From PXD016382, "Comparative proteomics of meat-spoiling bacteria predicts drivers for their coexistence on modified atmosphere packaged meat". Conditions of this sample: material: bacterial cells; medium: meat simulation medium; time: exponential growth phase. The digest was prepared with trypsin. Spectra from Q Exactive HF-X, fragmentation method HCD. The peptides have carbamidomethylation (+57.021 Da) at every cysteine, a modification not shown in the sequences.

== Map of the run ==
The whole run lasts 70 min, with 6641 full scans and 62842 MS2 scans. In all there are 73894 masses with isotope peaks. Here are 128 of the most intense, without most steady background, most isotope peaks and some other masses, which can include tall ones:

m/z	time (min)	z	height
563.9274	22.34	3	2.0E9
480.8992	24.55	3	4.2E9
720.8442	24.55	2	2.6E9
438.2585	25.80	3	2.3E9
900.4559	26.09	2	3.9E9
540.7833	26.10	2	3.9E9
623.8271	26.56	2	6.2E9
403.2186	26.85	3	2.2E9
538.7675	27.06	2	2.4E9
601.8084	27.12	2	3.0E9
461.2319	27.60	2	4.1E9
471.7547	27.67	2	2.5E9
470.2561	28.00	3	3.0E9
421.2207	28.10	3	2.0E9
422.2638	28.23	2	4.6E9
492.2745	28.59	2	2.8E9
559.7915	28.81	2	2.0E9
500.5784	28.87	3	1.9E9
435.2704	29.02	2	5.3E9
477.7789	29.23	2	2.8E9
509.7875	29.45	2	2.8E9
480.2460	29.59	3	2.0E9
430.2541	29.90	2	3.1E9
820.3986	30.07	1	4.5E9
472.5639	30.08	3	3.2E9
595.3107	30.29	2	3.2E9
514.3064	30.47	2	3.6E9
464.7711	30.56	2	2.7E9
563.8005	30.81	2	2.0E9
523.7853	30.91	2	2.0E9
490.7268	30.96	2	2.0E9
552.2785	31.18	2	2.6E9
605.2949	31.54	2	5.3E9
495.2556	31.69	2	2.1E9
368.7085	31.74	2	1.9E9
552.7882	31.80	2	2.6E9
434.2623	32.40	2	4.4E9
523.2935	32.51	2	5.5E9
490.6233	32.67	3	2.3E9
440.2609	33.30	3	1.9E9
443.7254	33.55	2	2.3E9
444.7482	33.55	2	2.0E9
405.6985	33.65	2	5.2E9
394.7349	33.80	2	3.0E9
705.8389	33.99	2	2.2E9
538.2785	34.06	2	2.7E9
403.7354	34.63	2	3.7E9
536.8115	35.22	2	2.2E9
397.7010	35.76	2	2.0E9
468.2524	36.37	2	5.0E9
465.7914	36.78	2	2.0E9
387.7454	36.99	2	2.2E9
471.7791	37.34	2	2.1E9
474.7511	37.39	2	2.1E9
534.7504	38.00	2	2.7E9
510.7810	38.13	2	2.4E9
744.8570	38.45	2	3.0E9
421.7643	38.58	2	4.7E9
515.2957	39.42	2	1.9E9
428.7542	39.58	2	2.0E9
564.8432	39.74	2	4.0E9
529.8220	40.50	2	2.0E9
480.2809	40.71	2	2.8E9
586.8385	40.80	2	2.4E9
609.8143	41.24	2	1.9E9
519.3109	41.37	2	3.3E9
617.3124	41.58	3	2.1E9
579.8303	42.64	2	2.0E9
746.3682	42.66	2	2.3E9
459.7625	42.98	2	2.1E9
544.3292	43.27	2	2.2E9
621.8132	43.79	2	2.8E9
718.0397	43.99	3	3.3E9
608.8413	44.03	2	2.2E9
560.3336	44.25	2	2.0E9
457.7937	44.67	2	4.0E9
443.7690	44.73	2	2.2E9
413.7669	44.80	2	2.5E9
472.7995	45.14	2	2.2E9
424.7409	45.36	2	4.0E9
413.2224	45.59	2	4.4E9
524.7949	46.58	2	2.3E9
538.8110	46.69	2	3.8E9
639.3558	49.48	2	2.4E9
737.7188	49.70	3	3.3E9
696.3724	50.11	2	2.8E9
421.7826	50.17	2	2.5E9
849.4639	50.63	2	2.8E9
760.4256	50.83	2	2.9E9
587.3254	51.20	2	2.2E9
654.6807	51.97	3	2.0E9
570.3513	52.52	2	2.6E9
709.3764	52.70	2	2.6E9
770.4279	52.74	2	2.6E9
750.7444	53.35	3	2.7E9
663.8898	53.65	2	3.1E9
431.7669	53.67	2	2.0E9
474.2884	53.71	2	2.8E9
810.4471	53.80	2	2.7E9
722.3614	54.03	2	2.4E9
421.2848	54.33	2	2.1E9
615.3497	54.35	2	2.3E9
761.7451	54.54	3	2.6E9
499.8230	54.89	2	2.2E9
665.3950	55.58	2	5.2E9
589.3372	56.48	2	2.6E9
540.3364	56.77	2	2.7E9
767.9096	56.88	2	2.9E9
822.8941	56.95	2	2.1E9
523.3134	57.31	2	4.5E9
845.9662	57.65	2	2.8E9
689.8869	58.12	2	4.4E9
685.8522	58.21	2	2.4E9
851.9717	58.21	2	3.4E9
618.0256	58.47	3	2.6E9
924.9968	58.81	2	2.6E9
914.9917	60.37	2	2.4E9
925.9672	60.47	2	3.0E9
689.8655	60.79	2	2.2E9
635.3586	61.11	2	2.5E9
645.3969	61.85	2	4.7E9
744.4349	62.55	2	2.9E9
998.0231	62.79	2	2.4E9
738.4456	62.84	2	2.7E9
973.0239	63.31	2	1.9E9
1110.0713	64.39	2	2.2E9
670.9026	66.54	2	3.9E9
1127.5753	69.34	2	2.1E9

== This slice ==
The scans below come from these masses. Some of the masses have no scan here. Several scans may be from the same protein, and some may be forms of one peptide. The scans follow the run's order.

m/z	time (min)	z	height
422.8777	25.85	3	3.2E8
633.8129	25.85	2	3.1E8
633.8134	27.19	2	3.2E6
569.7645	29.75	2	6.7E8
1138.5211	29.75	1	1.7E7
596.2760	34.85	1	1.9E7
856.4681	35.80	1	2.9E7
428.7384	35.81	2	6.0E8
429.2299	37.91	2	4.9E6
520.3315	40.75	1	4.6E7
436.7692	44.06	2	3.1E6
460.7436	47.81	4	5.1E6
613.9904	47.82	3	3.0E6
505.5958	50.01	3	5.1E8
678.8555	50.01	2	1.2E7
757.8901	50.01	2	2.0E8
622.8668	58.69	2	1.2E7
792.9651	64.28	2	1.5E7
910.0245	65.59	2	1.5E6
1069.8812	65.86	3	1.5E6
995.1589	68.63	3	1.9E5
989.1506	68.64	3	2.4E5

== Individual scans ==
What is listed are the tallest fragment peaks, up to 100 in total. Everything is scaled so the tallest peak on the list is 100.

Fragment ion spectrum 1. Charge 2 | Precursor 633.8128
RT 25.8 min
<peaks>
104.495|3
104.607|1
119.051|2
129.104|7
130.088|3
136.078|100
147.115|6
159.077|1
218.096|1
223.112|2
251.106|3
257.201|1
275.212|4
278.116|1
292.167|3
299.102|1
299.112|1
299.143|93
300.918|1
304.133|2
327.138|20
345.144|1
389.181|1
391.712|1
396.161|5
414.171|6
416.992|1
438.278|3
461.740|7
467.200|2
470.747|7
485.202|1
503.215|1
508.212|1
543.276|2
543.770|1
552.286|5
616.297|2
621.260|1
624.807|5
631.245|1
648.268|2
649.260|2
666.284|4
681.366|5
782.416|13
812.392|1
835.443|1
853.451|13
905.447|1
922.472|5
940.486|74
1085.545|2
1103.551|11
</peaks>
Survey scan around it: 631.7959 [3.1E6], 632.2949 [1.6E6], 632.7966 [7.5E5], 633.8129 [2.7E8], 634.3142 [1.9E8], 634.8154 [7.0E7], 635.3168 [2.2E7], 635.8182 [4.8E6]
First choice: YYSATENYKK - confident
Annotation: 147.12 y1, 275.21 y2, 438.28 y3, 681.37 y5, 782.42 y6, 391.71 y6^2, 853.45 y7, 940.49 y8, 470.75 y8^2, 1103.55 y9, 552.29 y9^2, 327.14 b2, 414.17 b3, 129.10 y1-H2O, 130.09 y1-NH3, 257.20 y2-H2O, 835.44 y7-H2O, 922.47 y8-H2O, 461.74 y8-H2O^2, 1085.55 y9-H2O, 543.28 y9-H2O^2, 543.77 y9-NH3^2, 396.16 b3-H2O, 467.20 b4-H2O, 299.14 a2, 624.81 precursor-H2O^2, 159.08 int(SA), 223.11 int(YS-CO), 251.11 int(YS), 278.12 int(NY), 292.17 int(YK), 345.14 int(TEN), 508.21 int(TENY), 136.08 immonium Y

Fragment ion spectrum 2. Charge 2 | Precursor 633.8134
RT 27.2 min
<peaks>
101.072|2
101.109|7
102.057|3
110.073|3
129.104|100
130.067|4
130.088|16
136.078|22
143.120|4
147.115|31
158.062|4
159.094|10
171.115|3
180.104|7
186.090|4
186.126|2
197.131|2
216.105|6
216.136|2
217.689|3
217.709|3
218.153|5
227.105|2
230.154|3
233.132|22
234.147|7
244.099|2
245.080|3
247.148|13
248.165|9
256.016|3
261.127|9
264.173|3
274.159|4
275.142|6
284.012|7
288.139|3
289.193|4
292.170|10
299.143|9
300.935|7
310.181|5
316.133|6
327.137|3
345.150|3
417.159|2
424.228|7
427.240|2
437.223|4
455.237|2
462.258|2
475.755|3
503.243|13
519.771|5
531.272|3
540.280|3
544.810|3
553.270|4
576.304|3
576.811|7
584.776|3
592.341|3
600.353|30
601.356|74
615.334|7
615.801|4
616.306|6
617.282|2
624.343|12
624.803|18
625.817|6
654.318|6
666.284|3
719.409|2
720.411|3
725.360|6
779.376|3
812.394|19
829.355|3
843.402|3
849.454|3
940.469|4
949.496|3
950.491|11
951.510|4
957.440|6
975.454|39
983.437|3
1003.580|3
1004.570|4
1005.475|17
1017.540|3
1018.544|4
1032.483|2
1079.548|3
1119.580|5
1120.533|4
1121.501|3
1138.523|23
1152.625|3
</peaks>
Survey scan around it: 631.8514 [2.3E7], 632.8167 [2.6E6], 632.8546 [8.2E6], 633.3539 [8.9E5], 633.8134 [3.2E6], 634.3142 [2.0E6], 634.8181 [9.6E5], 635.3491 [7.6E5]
First choice: KYYSATENYK - confident
Annotation: 147.12 y1, 310.18 y2, 424.23 y3, 553.27 y4, 654.32 y5, 725.36 y6, 812.39 y7, 975.45 y8, 1138.52 y9, 292.17 b2, 455.24 b3, 843.40 b7, 957.44 b8, 129.10 y1-H2O, 130.09 y1-NH3, 1121.50 y9-NH3, 274.16 b2-H2O, 275.14 b2-NH3, 437.22 b3-H2O, 101.11 a1, 264.17 a2, 427.24 a3, 624.80 precursor-H2O^2, 102.06 immonium E, 136.08 immonium Y

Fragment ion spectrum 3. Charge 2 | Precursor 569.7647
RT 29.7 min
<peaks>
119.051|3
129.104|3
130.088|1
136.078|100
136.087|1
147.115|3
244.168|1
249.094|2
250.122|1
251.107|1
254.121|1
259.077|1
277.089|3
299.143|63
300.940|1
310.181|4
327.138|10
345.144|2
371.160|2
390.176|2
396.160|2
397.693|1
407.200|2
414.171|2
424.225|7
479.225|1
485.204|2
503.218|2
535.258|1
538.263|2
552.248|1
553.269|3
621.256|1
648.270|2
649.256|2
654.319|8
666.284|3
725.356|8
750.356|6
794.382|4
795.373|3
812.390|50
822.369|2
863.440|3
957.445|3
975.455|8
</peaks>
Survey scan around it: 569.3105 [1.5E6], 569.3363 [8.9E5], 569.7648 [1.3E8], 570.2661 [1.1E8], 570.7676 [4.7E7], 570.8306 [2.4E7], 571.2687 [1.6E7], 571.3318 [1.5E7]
Compared with scan 1, the neutral mass is about 128.10 Da lighter. The peaks in common include that scan's b2, b3 and y1. Moved by the same mass: that scan's y3 to 310.18 (y2 here), y5 to 553.27 (y4 here), y6 to 654.32 (y5 here), y7 to 725.36 (y6 here), y8 to 812.39 (y7 here).
First choice: YYSATENYK - confident
Annotation: 147.12 y1, 310.18 y2, 424.23 y3, 553.27 y4, 654.32 y5, 725.36 y6, 812.39 y7, 975.46 y8, 327.14 b2, 414.17 b3, 485.20 b4, 129.10 y1-H2O, 130.09 y1-NH3, 407.20 y3-NH3, 535.26 y4-H2O, 794.38 y7-H2O, 397.69 y7-H2O^2, 957.45 y8-H2O, 479.23 y8-H2O^2, 396.16 b3-H2O, 299.14 a2, 251.11 int(YS), 345.14 int(TEN), 136.08 immonium Y

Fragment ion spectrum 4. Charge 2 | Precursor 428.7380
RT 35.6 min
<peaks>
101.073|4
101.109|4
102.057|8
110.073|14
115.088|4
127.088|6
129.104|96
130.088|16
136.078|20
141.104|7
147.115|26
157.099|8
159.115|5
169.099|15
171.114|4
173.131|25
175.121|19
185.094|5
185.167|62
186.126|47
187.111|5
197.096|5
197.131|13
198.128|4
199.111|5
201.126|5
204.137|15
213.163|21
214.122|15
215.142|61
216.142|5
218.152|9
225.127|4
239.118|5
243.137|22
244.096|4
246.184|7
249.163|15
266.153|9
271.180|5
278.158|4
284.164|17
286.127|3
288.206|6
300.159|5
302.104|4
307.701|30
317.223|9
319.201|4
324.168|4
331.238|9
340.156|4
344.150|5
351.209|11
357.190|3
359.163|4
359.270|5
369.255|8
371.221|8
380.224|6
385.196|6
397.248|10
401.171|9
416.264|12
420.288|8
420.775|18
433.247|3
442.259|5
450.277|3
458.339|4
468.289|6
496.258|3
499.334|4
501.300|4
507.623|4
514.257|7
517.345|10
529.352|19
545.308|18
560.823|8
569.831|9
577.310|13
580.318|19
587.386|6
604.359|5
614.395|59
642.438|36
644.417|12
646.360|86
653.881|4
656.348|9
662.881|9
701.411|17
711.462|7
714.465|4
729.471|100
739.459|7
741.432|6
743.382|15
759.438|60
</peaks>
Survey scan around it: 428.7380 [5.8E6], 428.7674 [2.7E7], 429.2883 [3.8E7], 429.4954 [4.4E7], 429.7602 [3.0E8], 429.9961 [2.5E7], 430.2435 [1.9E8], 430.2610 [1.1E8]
First choice: IYFNTAK - fairly confident
Annotation: 147.12 y1, 218.15 y2, 319.20 y3, 433.25 y4, 580.32 y5, 743.38 y6, 129.10 y1-H2O, 130.09 y1-NH3, 201.13 y2-NH3, 249.16 a2, 101.11 immonium K, 136.08 immonium Y

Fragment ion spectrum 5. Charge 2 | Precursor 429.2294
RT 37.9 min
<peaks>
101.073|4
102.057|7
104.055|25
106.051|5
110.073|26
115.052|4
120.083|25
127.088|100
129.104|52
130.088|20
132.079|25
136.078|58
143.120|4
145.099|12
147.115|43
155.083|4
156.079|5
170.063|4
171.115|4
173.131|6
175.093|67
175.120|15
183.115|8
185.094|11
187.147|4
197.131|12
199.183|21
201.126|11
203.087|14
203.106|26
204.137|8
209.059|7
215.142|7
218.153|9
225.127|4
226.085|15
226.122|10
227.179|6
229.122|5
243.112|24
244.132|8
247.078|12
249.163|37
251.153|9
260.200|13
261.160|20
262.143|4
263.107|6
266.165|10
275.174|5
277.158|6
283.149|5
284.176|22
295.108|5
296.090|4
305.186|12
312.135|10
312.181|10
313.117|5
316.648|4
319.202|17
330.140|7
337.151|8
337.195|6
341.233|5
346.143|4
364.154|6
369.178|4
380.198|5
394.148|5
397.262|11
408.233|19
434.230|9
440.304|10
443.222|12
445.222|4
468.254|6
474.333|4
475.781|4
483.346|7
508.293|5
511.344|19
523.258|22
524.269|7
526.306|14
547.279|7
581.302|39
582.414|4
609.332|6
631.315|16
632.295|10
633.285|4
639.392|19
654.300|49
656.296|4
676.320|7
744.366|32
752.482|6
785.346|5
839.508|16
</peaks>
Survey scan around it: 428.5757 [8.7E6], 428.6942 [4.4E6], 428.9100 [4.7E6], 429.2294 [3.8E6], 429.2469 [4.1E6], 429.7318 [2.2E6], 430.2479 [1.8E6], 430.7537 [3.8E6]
Against scan 4, this peptide measures about 0.98 Da heavier. Shared peaks include that scan's y1, y2 and y3. Shifted by that mass: that scan's y4 to 434.23, y5 to 581.30, y6 to 744.37.
First choice: IYFN(+0.98)TAK - confident
Annotation: 147.12 y1, 218.15 y2, 319.20 y3, 434.23 y4, 581.30 y5, 744.37 y6, 277.16 b2, 129.10 y1-H2O, 130.09 y1-NH3, 201.13 y2-NH3, 249.16 a2, 346.14 int(FN(+0.98)T-H2O), 364.15 int(FN(+0.98)T), 120.08 immonium F, 136.08 immonium Y

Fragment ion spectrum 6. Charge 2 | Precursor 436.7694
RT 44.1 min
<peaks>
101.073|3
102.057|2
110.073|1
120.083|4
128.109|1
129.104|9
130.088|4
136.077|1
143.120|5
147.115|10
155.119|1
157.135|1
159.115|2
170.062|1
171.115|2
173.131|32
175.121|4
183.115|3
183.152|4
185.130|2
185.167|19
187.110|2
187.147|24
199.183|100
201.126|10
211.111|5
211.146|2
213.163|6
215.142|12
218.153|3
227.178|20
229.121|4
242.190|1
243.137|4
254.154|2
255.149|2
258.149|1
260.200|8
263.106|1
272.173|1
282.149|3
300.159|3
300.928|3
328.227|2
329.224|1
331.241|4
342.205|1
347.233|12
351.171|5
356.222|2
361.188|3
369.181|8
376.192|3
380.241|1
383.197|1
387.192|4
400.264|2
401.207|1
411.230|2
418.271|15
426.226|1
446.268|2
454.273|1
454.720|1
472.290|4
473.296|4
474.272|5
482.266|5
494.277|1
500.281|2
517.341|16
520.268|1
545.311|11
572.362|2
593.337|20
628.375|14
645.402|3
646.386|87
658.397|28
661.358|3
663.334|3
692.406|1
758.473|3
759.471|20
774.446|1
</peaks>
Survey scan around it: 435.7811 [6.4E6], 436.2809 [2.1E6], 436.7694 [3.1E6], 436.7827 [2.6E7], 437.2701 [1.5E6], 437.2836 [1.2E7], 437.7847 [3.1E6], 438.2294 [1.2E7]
First choice: TLLAIGER - fairly confident
Annotation: 175.12 y1, 361.19 y3, 474.27 y4, 545.31 y5, 658.40 y6, 215.14 b2, 328.23 b3, 187.15 a2, 102.06 immonium E

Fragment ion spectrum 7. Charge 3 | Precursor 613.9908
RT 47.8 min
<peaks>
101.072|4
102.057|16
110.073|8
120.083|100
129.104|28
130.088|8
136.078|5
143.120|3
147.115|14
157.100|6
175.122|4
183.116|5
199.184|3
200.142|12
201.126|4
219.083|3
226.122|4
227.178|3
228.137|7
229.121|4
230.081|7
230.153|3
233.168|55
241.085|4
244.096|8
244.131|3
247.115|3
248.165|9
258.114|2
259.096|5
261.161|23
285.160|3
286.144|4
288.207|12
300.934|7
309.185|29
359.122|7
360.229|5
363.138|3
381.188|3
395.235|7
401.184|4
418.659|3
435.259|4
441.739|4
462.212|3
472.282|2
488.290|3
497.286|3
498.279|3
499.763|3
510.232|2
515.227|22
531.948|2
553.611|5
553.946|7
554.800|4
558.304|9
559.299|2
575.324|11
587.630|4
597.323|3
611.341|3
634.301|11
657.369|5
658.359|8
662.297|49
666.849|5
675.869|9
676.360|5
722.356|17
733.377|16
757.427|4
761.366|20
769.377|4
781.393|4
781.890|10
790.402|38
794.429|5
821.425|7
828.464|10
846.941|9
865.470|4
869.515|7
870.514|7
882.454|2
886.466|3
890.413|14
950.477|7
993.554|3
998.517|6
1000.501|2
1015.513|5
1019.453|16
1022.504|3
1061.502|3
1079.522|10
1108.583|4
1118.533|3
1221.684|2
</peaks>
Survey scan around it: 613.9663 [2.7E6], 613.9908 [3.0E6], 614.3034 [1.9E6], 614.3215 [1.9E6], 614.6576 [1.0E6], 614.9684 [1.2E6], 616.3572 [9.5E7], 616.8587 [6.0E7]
First choice: FLNDELDKAHVYFTK - confident
Annotation: 147.12 y1, 248.17 y2, 395.24 y3, 558.30 y4, 657.37 y5, 794.43 y6, 865.47 y7, 993.55 y8, 497.29 y8^2, 1108.58 y9, 554.80 y9^2, 1221.68 y10, 611.34 y10^2, 675.87 y11^2, 733.38 y12^2, 790.40 y13^2, 846.94 y14^2, 261.16 b2, 129.10 y1-H2O, 130.09 y1-NH3, 230.15 y2-H2O, 488.29 y8-H2O^2, 666.85 y11-H2O^2, 781.39 y13-H2O^2, 781.89 y13-NH3^2, 233.17 a2, 200.14 int(KA), 201.13 int(LD-CO), 228.14 int(LN), 229.12 int(LD), 230.08 int(ND), 244.13 int(DK), 359.12 int(NDE), 102.06 immonium E, 110.07 immonium H, 120.08 immonium F, 136.08 immonium Y

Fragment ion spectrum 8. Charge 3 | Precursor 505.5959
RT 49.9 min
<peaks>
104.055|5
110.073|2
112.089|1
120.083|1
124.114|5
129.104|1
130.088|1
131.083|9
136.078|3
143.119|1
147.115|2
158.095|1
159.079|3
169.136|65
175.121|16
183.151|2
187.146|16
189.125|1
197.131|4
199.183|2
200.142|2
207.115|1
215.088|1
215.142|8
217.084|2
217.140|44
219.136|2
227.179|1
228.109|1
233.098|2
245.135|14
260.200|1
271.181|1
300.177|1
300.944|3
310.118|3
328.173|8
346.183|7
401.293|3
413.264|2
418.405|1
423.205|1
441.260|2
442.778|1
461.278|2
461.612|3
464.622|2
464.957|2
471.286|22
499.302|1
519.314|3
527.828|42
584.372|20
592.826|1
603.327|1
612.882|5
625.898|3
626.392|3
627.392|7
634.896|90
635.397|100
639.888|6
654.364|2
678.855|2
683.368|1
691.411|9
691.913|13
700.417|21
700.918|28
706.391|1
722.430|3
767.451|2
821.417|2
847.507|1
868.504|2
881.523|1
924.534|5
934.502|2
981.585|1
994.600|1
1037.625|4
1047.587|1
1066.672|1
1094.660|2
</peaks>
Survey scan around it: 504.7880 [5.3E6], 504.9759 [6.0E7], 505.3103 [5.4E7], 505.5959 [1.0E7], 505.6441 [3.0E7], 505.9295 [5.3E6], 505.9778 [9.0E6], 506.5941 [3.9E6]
First choice: SAGDHLLDSMEVIK - fairly confident
Annotation: 147.12 y1, 260.20 y2, 706.39 y6, 821.42 y7, 934.50 y8, 1047.59 y9, 592.83 y10^2, 678.86 y12^2, 159.08 b2, 129.10 y1-H2O, 130.09 y1-NH3, 471.29 y4-NH3, 131.08 a2, 104.06 immonium M, 110.07 immonium H

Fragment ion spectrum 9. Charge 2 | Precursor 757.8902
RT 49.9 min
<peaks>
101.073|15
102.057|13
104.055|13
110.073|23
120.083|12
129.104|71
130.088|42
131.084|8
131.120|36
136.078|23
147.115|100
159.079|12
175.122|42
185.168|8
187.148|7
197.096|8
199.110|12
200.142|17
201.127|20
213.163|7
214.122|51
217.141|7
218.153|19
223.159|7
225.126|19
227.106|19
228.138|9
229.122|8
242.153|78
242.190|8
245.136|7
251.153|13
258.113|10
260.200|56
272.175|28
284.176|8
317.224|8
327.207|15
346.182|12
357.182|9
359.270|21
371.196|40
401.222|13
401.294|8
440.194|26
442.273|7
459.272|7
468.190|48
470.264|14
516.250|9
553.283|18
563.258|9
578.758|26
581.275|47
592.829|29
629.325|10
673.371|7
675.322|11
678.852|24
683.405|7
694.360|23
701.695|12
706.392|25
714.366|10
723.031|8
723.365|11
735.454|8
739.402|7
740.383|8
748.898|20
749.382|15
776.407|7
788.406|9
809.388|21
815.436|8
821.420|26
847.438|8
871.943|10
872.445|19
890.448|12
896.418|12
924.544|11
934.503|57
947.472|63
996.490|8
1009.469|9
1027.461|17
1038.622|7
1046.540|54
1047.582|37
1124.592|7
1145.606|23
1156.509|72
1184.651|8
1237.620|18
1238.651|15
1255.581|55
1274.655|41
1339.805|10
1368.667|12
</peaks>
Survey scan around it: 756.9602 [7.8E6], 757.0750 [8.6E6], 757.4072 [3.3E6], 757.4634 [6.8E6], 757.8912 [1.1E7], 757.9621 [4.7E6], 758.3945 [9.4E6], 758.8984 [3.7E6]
The same neutral mass as scan 8, at another charge and at about the same time. The peaks in common include that scan's y1, y2, y6, y7, y8, y9, y10^2 and y12^2.
First choice: SAGDHLLDSMEVIK - confident
Annotation: 147.12 y1, 260.20 y2, 359.27 y3, 706.39 y6, 821.42 y7, 934.50 y8, 1047.58 y9, 1184.65 y10, 592.83 y10^2, 678.85 y12^2, 714.37 y13^2, 159.08 b2, 468.19 b5, 581.28 b6, 694.36 b7, 809.39 b8, 896.42 b9, 1027.46 b10, 1156.51 b11, 578.76 b11^2, 1255.58 b12, 1368.67 b13, 129.10 y1-H2O, 130.09 y1-NH3, 242.19 y2-H2O, 131.08 a2, 440.19 a5, 553.28 a6, 749.38 precursor-NH3^2, 185.17 int(VI-CO), 201.13 int(LD-CO), 213.16 int(VI), 223.16 int(HL-CO), 229.12 int(LD), 251.15 int(HL), 102.06 immonium E, 104.06 immonium M, 110.07 immonium H
Probable co-eluting peptide: LQEVVGNFIDEPR/2 at m/z 758.40, with 175.12 y1, 242.15 b2, 272.18 y2, 371.20 b3, 401.22 y3, 470.26 b4, 516.25 y4, 776.41 y6, 890.45 y7, 947.47 y8, 1046.54 y9, 1145.61 y10, 1274.66 y11

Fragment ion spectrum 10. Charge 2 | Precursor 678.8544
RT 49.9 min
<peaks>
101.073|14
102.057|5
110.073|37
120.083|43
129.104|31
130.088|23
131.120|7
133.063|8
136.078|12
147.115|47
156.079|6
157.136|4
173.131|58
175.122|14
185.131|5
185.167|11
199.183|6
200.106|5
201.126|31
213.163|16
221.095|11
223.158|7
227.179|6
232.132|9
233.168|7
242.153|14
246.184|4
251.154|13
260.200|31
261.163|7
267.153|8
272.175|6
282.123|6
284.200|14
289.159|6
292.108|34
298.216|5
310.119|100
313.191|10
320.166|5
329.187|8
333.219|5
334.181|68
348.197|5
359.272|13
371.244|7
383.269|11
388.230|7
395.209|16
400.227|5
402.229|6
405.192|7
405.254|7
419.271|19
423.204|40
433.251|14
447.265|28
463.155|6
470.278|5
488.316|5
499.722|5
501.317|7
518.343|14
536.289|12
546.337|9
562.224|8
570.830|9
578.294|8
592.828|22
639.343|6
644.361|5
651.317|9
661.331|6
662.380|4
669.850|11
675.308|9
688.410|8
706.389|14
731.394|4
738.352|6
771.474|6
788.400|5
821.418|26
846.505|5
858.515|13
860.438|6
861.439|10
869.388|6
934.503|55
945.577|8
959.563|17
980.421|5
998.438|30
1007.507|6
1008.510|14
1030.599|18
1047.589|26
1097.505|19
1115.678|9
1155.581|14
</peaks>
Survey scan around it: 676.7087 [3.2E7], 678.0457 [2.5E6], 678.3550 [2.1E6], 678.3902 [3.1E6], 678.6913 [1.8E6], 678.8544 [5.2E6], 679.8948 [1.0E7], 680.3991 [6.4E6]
Compared with scan 9, this peptide measures about 158.07 Da lighter. The two peak together, so the shorter may have broken off the longer in the ion source. The peaks in common include scan 9's y1, y2, y3, y6, y7, y8, y9 and y10^2. Shifted by that mass: that scan's b5 to 310.12 (b3 here), b6 to 423.20 (b4 here), b7 to 536.29 (b5 here), b8 to 651.32 (b6 here), b9 to 738.35 (b7 here).
First choice: GDHLLDSMEVIK - confident
Annotation: 147.12 y1, 260.20 y2, 359.27 y3, 488.32 y4, 706.39 y6, 821.42 y7, 934.50 y8, 1047.59 y9, 592.83 y10^2, 310.12 b3, 423.20 b4, 536.29 b5, 651.32 b6, 738.35 b7, 869.39 b8, 998.44 b9, 499.72 b9^2, 1097.51 b10, 129.10 y1-H2O, 130.09 y1-NH3, 292.11 b3-H2O, 405.19 b4-H2O, 980.42 b9-H2O, 282.12 a3, 395.21 a4, 669.85 precursor-H2O^2, 185.17 int(VI-CO), 199.18 int(LL-CO), 213.16 int(VI), 223.16 int(HL-CO), 227.18 int(LL), 251.15 int(HL), 463.16 int(DSME), 102.06 immonium E, 110.07 immonium H

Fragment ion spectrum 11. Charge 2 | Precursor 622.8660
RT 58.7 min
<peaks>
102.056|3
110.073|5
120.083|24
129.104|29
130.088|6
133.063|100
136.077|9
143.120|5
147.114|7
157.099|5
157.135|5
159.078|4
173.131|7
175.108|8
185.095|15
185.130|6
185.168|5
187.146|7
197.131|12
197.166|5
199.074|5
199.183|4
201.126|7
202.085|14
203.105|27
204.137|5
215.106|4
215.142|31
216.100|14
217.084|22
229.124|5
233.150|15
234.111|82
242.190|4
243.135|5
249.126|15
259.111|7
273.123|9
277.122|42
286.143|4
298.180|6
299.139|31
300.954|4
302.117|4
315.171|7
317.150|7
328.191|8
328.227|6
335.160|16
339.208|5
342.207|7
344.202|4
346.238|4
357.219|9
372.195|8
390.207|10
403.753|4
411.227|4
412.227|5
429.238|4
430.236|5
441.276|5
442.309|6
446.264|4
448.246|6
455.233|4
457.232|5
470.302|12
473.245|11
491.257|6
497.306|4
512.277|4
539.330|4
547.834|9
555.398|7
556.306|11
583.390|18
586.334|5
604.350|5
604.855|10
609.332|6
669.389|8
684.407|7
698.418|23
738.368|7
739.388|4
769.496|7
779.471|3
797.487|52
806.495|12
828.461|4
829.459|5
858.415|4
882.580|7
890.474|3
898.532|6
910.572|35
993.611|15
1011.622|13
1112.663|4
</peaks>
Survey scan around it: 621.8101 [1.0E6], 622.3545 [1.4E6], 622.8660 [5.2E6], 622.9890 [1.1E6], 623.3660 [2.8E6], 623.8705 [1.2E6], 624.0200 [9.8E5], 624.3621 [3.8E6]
First choice: KLDIIDVLTTN - confident
Annotation: 133.06 y1, 234.11 y2, 335.16 y3, 448.25 y4, 242.19 b2, 357.22 b3, 470.30 b4, 583.39 b5, 698.42 b6, 797.49 b7, 910.57 b8, 1011.62 b9, 1112.66 b10, 216.10 y2-H2O, 217.08 y2-NH3, 317.15 y3-H2O, 430.24 y4-H2O, 339.21 b3-H2O, 779.47 b7-H2O, 993.61 b9-H2O, 497.31 b9-H2O^2, 547.83 b10-H2O^2, 442.31 a4, 555.40 a5, 769.50 a7, 882.58 a8, 185.10 int(TT-H2O), 187.15 int(LT-CO), 197.13 int(LT-H2O), 203.11 int(TT), 215.11 int(DV), 215.14 int(LT), 328.19 int(IDV), 342.21 int(LDI), 429.24 int(DVLT), 441.28 int(IIDV), 457.23 int(DIID)

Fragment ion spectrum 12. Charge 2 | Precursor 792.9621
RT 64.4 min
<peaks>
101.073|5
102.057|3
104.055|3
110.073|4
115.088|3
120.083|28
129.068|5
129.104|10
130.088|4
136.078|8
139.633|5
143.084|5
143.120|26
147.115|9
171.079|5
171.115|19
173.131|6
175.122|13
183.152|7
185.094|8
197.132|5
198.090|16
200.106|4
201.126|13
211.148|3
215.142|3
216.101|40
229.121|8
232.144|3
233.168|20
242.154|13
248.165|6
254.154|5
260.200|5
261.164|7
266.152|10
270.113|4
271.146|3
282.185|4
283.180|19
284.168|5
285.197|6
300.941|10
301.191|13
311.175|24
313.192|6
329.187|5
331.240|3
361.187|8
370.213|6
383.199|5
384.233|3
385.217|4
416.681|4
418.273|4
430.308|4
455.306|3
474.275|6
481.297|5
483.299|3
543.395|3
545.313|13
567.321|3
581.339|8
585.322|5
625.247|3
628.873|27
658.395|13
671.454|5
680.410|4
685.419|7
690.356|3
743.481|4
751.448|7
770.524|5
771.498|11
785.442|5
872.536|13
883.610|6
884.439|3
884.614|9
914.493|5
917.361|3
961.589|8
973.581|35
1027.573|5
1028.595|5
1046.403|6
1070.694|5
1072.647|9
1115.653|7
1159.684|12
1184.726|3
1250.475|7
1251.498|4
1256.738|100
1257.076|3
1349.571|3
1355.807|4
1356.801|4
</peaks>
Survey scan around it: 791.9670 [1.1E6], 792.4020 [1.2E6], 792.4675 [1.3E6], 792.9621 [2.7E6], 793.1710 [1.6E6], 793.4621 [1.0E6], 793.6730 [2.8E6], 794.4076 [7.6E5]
First choice: GASLPSVTTLLAIADR - confident
Annotation: 175.12 y1, 361.19 y3, 474.28 y4, 545.31 y5, 658.40 y6, 872.54 y8, 973.58 y9, 1072.65 y10, 1159.68 y11, 1256.74 y12, 628.87 y12^2, 685.42 y13^2, 129.07 b2, 216.10 b3, 329.19 b4, 198.09 b3-H2O, 311.18 b4-H2O, 101.07 a2, 301.19 a4

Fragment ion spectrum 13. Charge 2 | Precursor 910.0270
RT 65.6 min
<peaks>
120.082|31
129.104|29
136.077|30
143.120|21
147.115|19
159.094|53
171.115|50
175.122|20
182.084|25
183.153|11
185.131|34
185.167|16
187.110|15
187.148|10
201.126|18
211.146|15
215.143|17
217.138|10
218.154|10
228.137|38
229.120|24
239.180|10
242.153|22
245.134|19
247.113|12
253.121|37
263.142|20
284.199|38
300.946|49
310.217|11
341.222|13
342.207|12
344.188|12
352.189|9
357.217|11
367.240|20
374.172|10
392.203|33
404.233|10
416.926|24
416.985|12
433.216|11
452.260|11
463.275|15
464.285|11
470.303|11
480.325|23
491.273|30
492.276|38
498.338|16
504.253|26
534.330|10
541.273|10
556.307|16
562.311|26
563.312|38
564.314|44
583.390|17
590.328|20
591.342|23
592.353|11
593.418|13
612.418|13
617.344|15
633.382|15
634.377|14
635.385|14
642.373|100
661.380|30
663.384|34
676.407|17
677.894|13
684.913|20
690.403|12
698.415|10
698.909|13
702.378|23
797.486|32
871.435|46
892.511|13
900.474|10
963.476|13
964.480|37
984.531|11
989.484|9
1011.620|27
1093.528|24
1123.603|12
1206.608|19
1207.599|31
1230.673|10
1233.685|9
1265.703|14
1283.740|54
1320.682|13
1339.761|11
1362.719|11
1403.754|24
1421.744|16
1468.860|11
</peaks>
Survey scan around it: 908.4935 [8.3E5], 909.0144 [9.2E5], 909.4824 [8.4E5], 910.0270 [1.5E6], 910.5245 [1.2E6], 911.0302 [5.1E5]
Compared with scan 11, this peptide measures about 574.32 Da heavier. Recurring here: scan 11's b3, b4, b5, b6, b7 and b9.
First choice: KLDIIDVLTTNGIAVAY - confident
Annotation: 182.08 y1, 253.12 y2, 352.19 y3, 357.22 b3, 470.30 b4, 583.39 b5, 698.42 b6, 797.49 b7, 1011.62 b9, 1283.74 b12, 642.37 b12^2, 698.91 b13^2, 690.40 b13-NH3^2, 136.08 immonium Y

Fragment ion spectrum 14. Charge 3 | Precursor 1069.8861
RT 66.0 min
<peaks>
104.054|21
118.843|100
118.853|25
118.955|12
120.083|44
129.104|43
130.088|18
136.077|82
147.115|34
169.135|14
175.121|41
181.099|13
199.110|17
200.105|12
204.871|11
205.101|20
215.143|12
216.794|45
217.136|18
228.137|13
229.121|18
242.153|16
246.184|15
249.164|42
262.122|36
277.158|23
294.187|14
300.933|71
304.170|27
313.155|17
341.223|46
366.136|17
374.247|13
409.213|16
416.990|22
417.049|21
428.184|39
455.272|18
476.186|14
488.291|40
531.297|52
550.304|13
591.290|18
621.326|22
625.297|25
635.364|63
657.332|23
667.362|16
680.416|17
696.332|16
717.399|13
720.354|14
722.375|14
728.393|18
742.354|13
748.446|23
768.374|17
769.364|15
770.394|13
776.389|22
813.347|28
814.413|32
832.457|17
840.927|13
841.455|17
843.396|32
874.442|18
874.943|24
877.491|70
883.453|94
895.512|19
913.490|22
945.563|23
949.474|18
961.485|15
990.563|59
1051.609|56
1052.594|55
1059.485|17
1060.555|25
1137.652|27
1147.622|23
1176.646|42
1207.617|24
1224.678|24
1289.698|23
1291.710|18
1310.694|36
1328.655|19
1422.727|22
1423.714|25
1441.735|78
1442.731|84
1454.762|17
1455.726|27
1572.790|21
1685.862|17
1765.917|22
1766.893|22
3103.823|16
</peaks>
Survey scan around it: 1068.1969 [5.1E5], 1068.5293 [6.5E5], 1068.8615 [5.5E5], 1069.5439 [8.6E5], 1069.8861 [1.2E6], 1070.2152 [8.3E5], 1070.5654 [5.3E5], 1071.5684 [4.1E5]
First choice: LKINFSEISDYMPTNDNSFIEIFNQVK isolated at M+1 - fairly confident
Annotation: 147.12 y1, 246.18 y2, 374.25 y3, 488.29 y4, 635.36 y5, 748.45 y6, 877.49 y7, 990.56 y8, 1137.65 y9, 1224.68 y10, 1765.92 y15, 883.45 y15^2, 832.46 b7, 945.56 b8, 1147.62 b10, 1310.69 b11, 1441.74 b12, 129.10 y1-H2O, 130.09 y1-NH3, 874.44 y15-H2O^2, 874.94 y15-NH3^2, 169.14 b3-H2O^2, 1423.71 b12-H2O, 313.16 int(PTN), 366.14 int(SDY), 428.18 int(PTND), 104.05 immonium M, 120.08 immonium F, 136.08 immonium Y, 1442.73 b12 iso1

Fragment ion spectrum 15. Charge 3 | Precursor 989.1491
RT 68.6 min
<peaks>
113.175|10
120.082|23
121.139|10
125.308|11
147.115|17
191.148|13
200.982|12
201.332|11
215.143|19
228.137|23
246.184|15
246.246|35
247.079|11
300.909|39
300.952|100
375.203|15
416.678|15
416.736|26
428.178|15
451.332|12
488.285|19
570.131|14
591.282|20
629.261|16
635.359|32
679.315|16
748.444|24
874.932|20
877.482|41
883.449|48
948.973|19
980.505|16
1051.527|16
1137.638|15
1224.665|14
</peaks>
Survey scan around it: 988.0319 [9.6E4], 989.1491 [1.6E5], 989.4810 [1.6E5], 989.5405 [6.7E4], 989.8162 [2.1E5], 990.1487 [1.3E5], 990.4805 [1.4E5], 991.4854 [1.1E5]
First choice: INFSEISDYMPTNDNSFIEIFNQVK - confident
Annotation: 147.12 y1, 246.18 y2, 488.29 y4, 635.36 y5, 748.44 y6, 877.48 y7, 1137.64 y9, 1224.67 y10, 883.45 y15^2, 948.97 y16^2, 228.14 b2, 375.20 b3, 591.28 b5, 874.93 y15-NH3^2, 428.18 int(PTND), 629.26 int(PTNDNS), 120.08 immonium F

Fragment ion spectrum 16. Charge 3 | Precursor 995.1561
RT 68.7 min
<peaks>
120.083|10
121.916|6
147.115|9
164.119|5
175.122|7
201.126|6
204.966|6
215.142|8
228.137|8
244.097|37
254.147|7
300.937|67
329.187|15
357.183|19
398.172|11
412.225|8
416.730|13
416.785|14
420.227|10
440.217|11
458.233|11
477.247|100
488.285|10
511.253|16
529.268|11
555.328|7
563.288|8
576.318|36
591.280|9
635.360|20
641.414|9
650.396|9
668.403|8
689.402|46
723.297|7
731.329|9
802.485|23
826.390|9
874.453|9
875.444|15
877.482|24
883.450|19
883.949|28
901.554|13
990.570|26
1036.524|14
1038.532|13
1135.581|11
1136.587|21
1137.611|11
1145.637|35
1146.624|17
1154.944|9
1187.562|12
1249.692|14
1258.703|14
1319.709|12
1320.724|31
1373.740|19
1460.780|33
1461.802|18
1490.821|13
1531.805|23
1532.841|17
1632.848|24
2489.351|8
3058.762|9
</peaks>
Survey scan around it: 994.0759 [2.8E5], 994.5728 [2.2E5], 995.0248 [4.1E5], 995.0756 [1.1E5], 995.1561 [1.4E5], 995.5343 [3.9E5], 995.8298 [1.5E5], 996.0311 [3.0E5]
First choice: INFSEISDYM(+15.99)PTNDNSFIEIFNQVK isolated at M+2 - fairly confident
Annotation: 147.12 y1, 488.29 y4, 635.36 y5, 877.48 y7, 990.57 y8, 883.45 y15^2, 228.14 b2, 591.28 b5, 1320.72 y11-H2O, 874.45 y15-H2O^2, 1187.56 y20-NH3^2, 563.29 a5, 120.08 immonium F, 883.95 y15^2 iso1

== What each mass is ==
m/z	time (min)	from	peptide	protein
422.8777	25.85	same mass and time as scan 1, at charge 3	YYSATENYKK	Helix-turn-helix transcriptional regulator (A0AAW9JW89)
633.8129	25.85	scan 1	YYSATENYKK	Helix-turn-helix transcriptional regulator (A0AAW9JW89)
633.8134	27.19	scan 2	KYYSATENYK	Helix-turn-helix transcriptional regulator (A0AAW9JW89)
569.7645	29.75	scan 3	YYSATENYK	Helix-turn-helix transcriptional regulator (A0AAW9JW89)
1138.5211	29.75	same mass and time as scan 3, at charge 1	YYSATENYK	Helix-turn-helix transcriptional regulator (A0AAW9JW89)
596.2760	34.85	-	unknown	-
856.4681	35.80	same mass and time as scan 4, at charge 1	IYFNTAK	Helix-turn-helix transcriptional regulator (A0AAW9JW89)
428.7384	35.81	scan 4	IYFNTAK	Helix-turn-helix transcriptional regulator (A0AAW9JW89)
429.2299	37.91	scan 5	IYFN(+0.98)TAK	Helix-turn-helix transcriptional regulator (A0AAW9JW89)
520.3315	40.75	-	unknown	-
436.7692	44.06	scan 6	TLLAIGER	a variant or close relative of Helix-turn-helix transcriptional regulator (A0AAW9JW89)
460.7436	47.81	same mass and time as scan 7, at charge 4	FLNDELDKAHVYFTK	Helix-turn-helix transcriptional regulator (A0AAW9JW89)
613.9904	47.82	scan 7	FLNDELDKAHVYFTK	Helix-turn-helix transcriptional regulator (A0AAW9JW89)
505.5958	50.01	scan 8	SAGDHLLDSMEVIK	Helix-turn-helix transcriptional regulator (A0AAW9JW89)
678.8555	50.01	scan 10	GDHLLDSMEVIK	Helix-turn-helix transcriptional regulator (A0AAW9JW89)
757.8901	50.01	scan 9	SAGDHLLDSMEVIK	Helix-turn-helix transcriptional regulator (A0AAW9JW89)
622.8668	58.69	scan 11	KLDIIDVLTTN	Helix-turn-helix transcriptional regulator (A0AAW9JW89)
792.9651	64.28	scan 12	GASLPSVTTLLAIADR	Helix-turn-helix transcriptional regulator (A0AAW9JW89)
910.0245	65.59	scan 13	KLDIIDVLTTNGIAVAY	Helix-turn-helix transcriptional regulator (A0AAW9JW89)
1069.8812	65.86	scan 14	LKINFSEISDYMPTNDNSFIEIFNQVK isolated at M+1	Helix-turn-helix transcriptional regulator (A0AAW9JW89)
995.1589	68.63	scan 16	INFSEISDYM(+15.99)PTNDNSFIEIFNQVK isolated at M+2	Helix-turn-helix transcriptional regulator (A0AAW9JW89)
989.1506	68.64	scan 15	INFSEISDYMPTNDNSFIEIFNQVK	Helix-turn-helix transcriptional regulator (A0AAW9JW89)

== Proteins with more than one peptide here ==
- Scans 1, 2, 3, 4, 5, 6, 7, 8, 9, 10, 11, 12, 13, 14, 15 and 16: 13 peptides of Helix-turn-helix transcriptional regulator (RAK27_03760, A0AAW9JW89) or of its close relatives.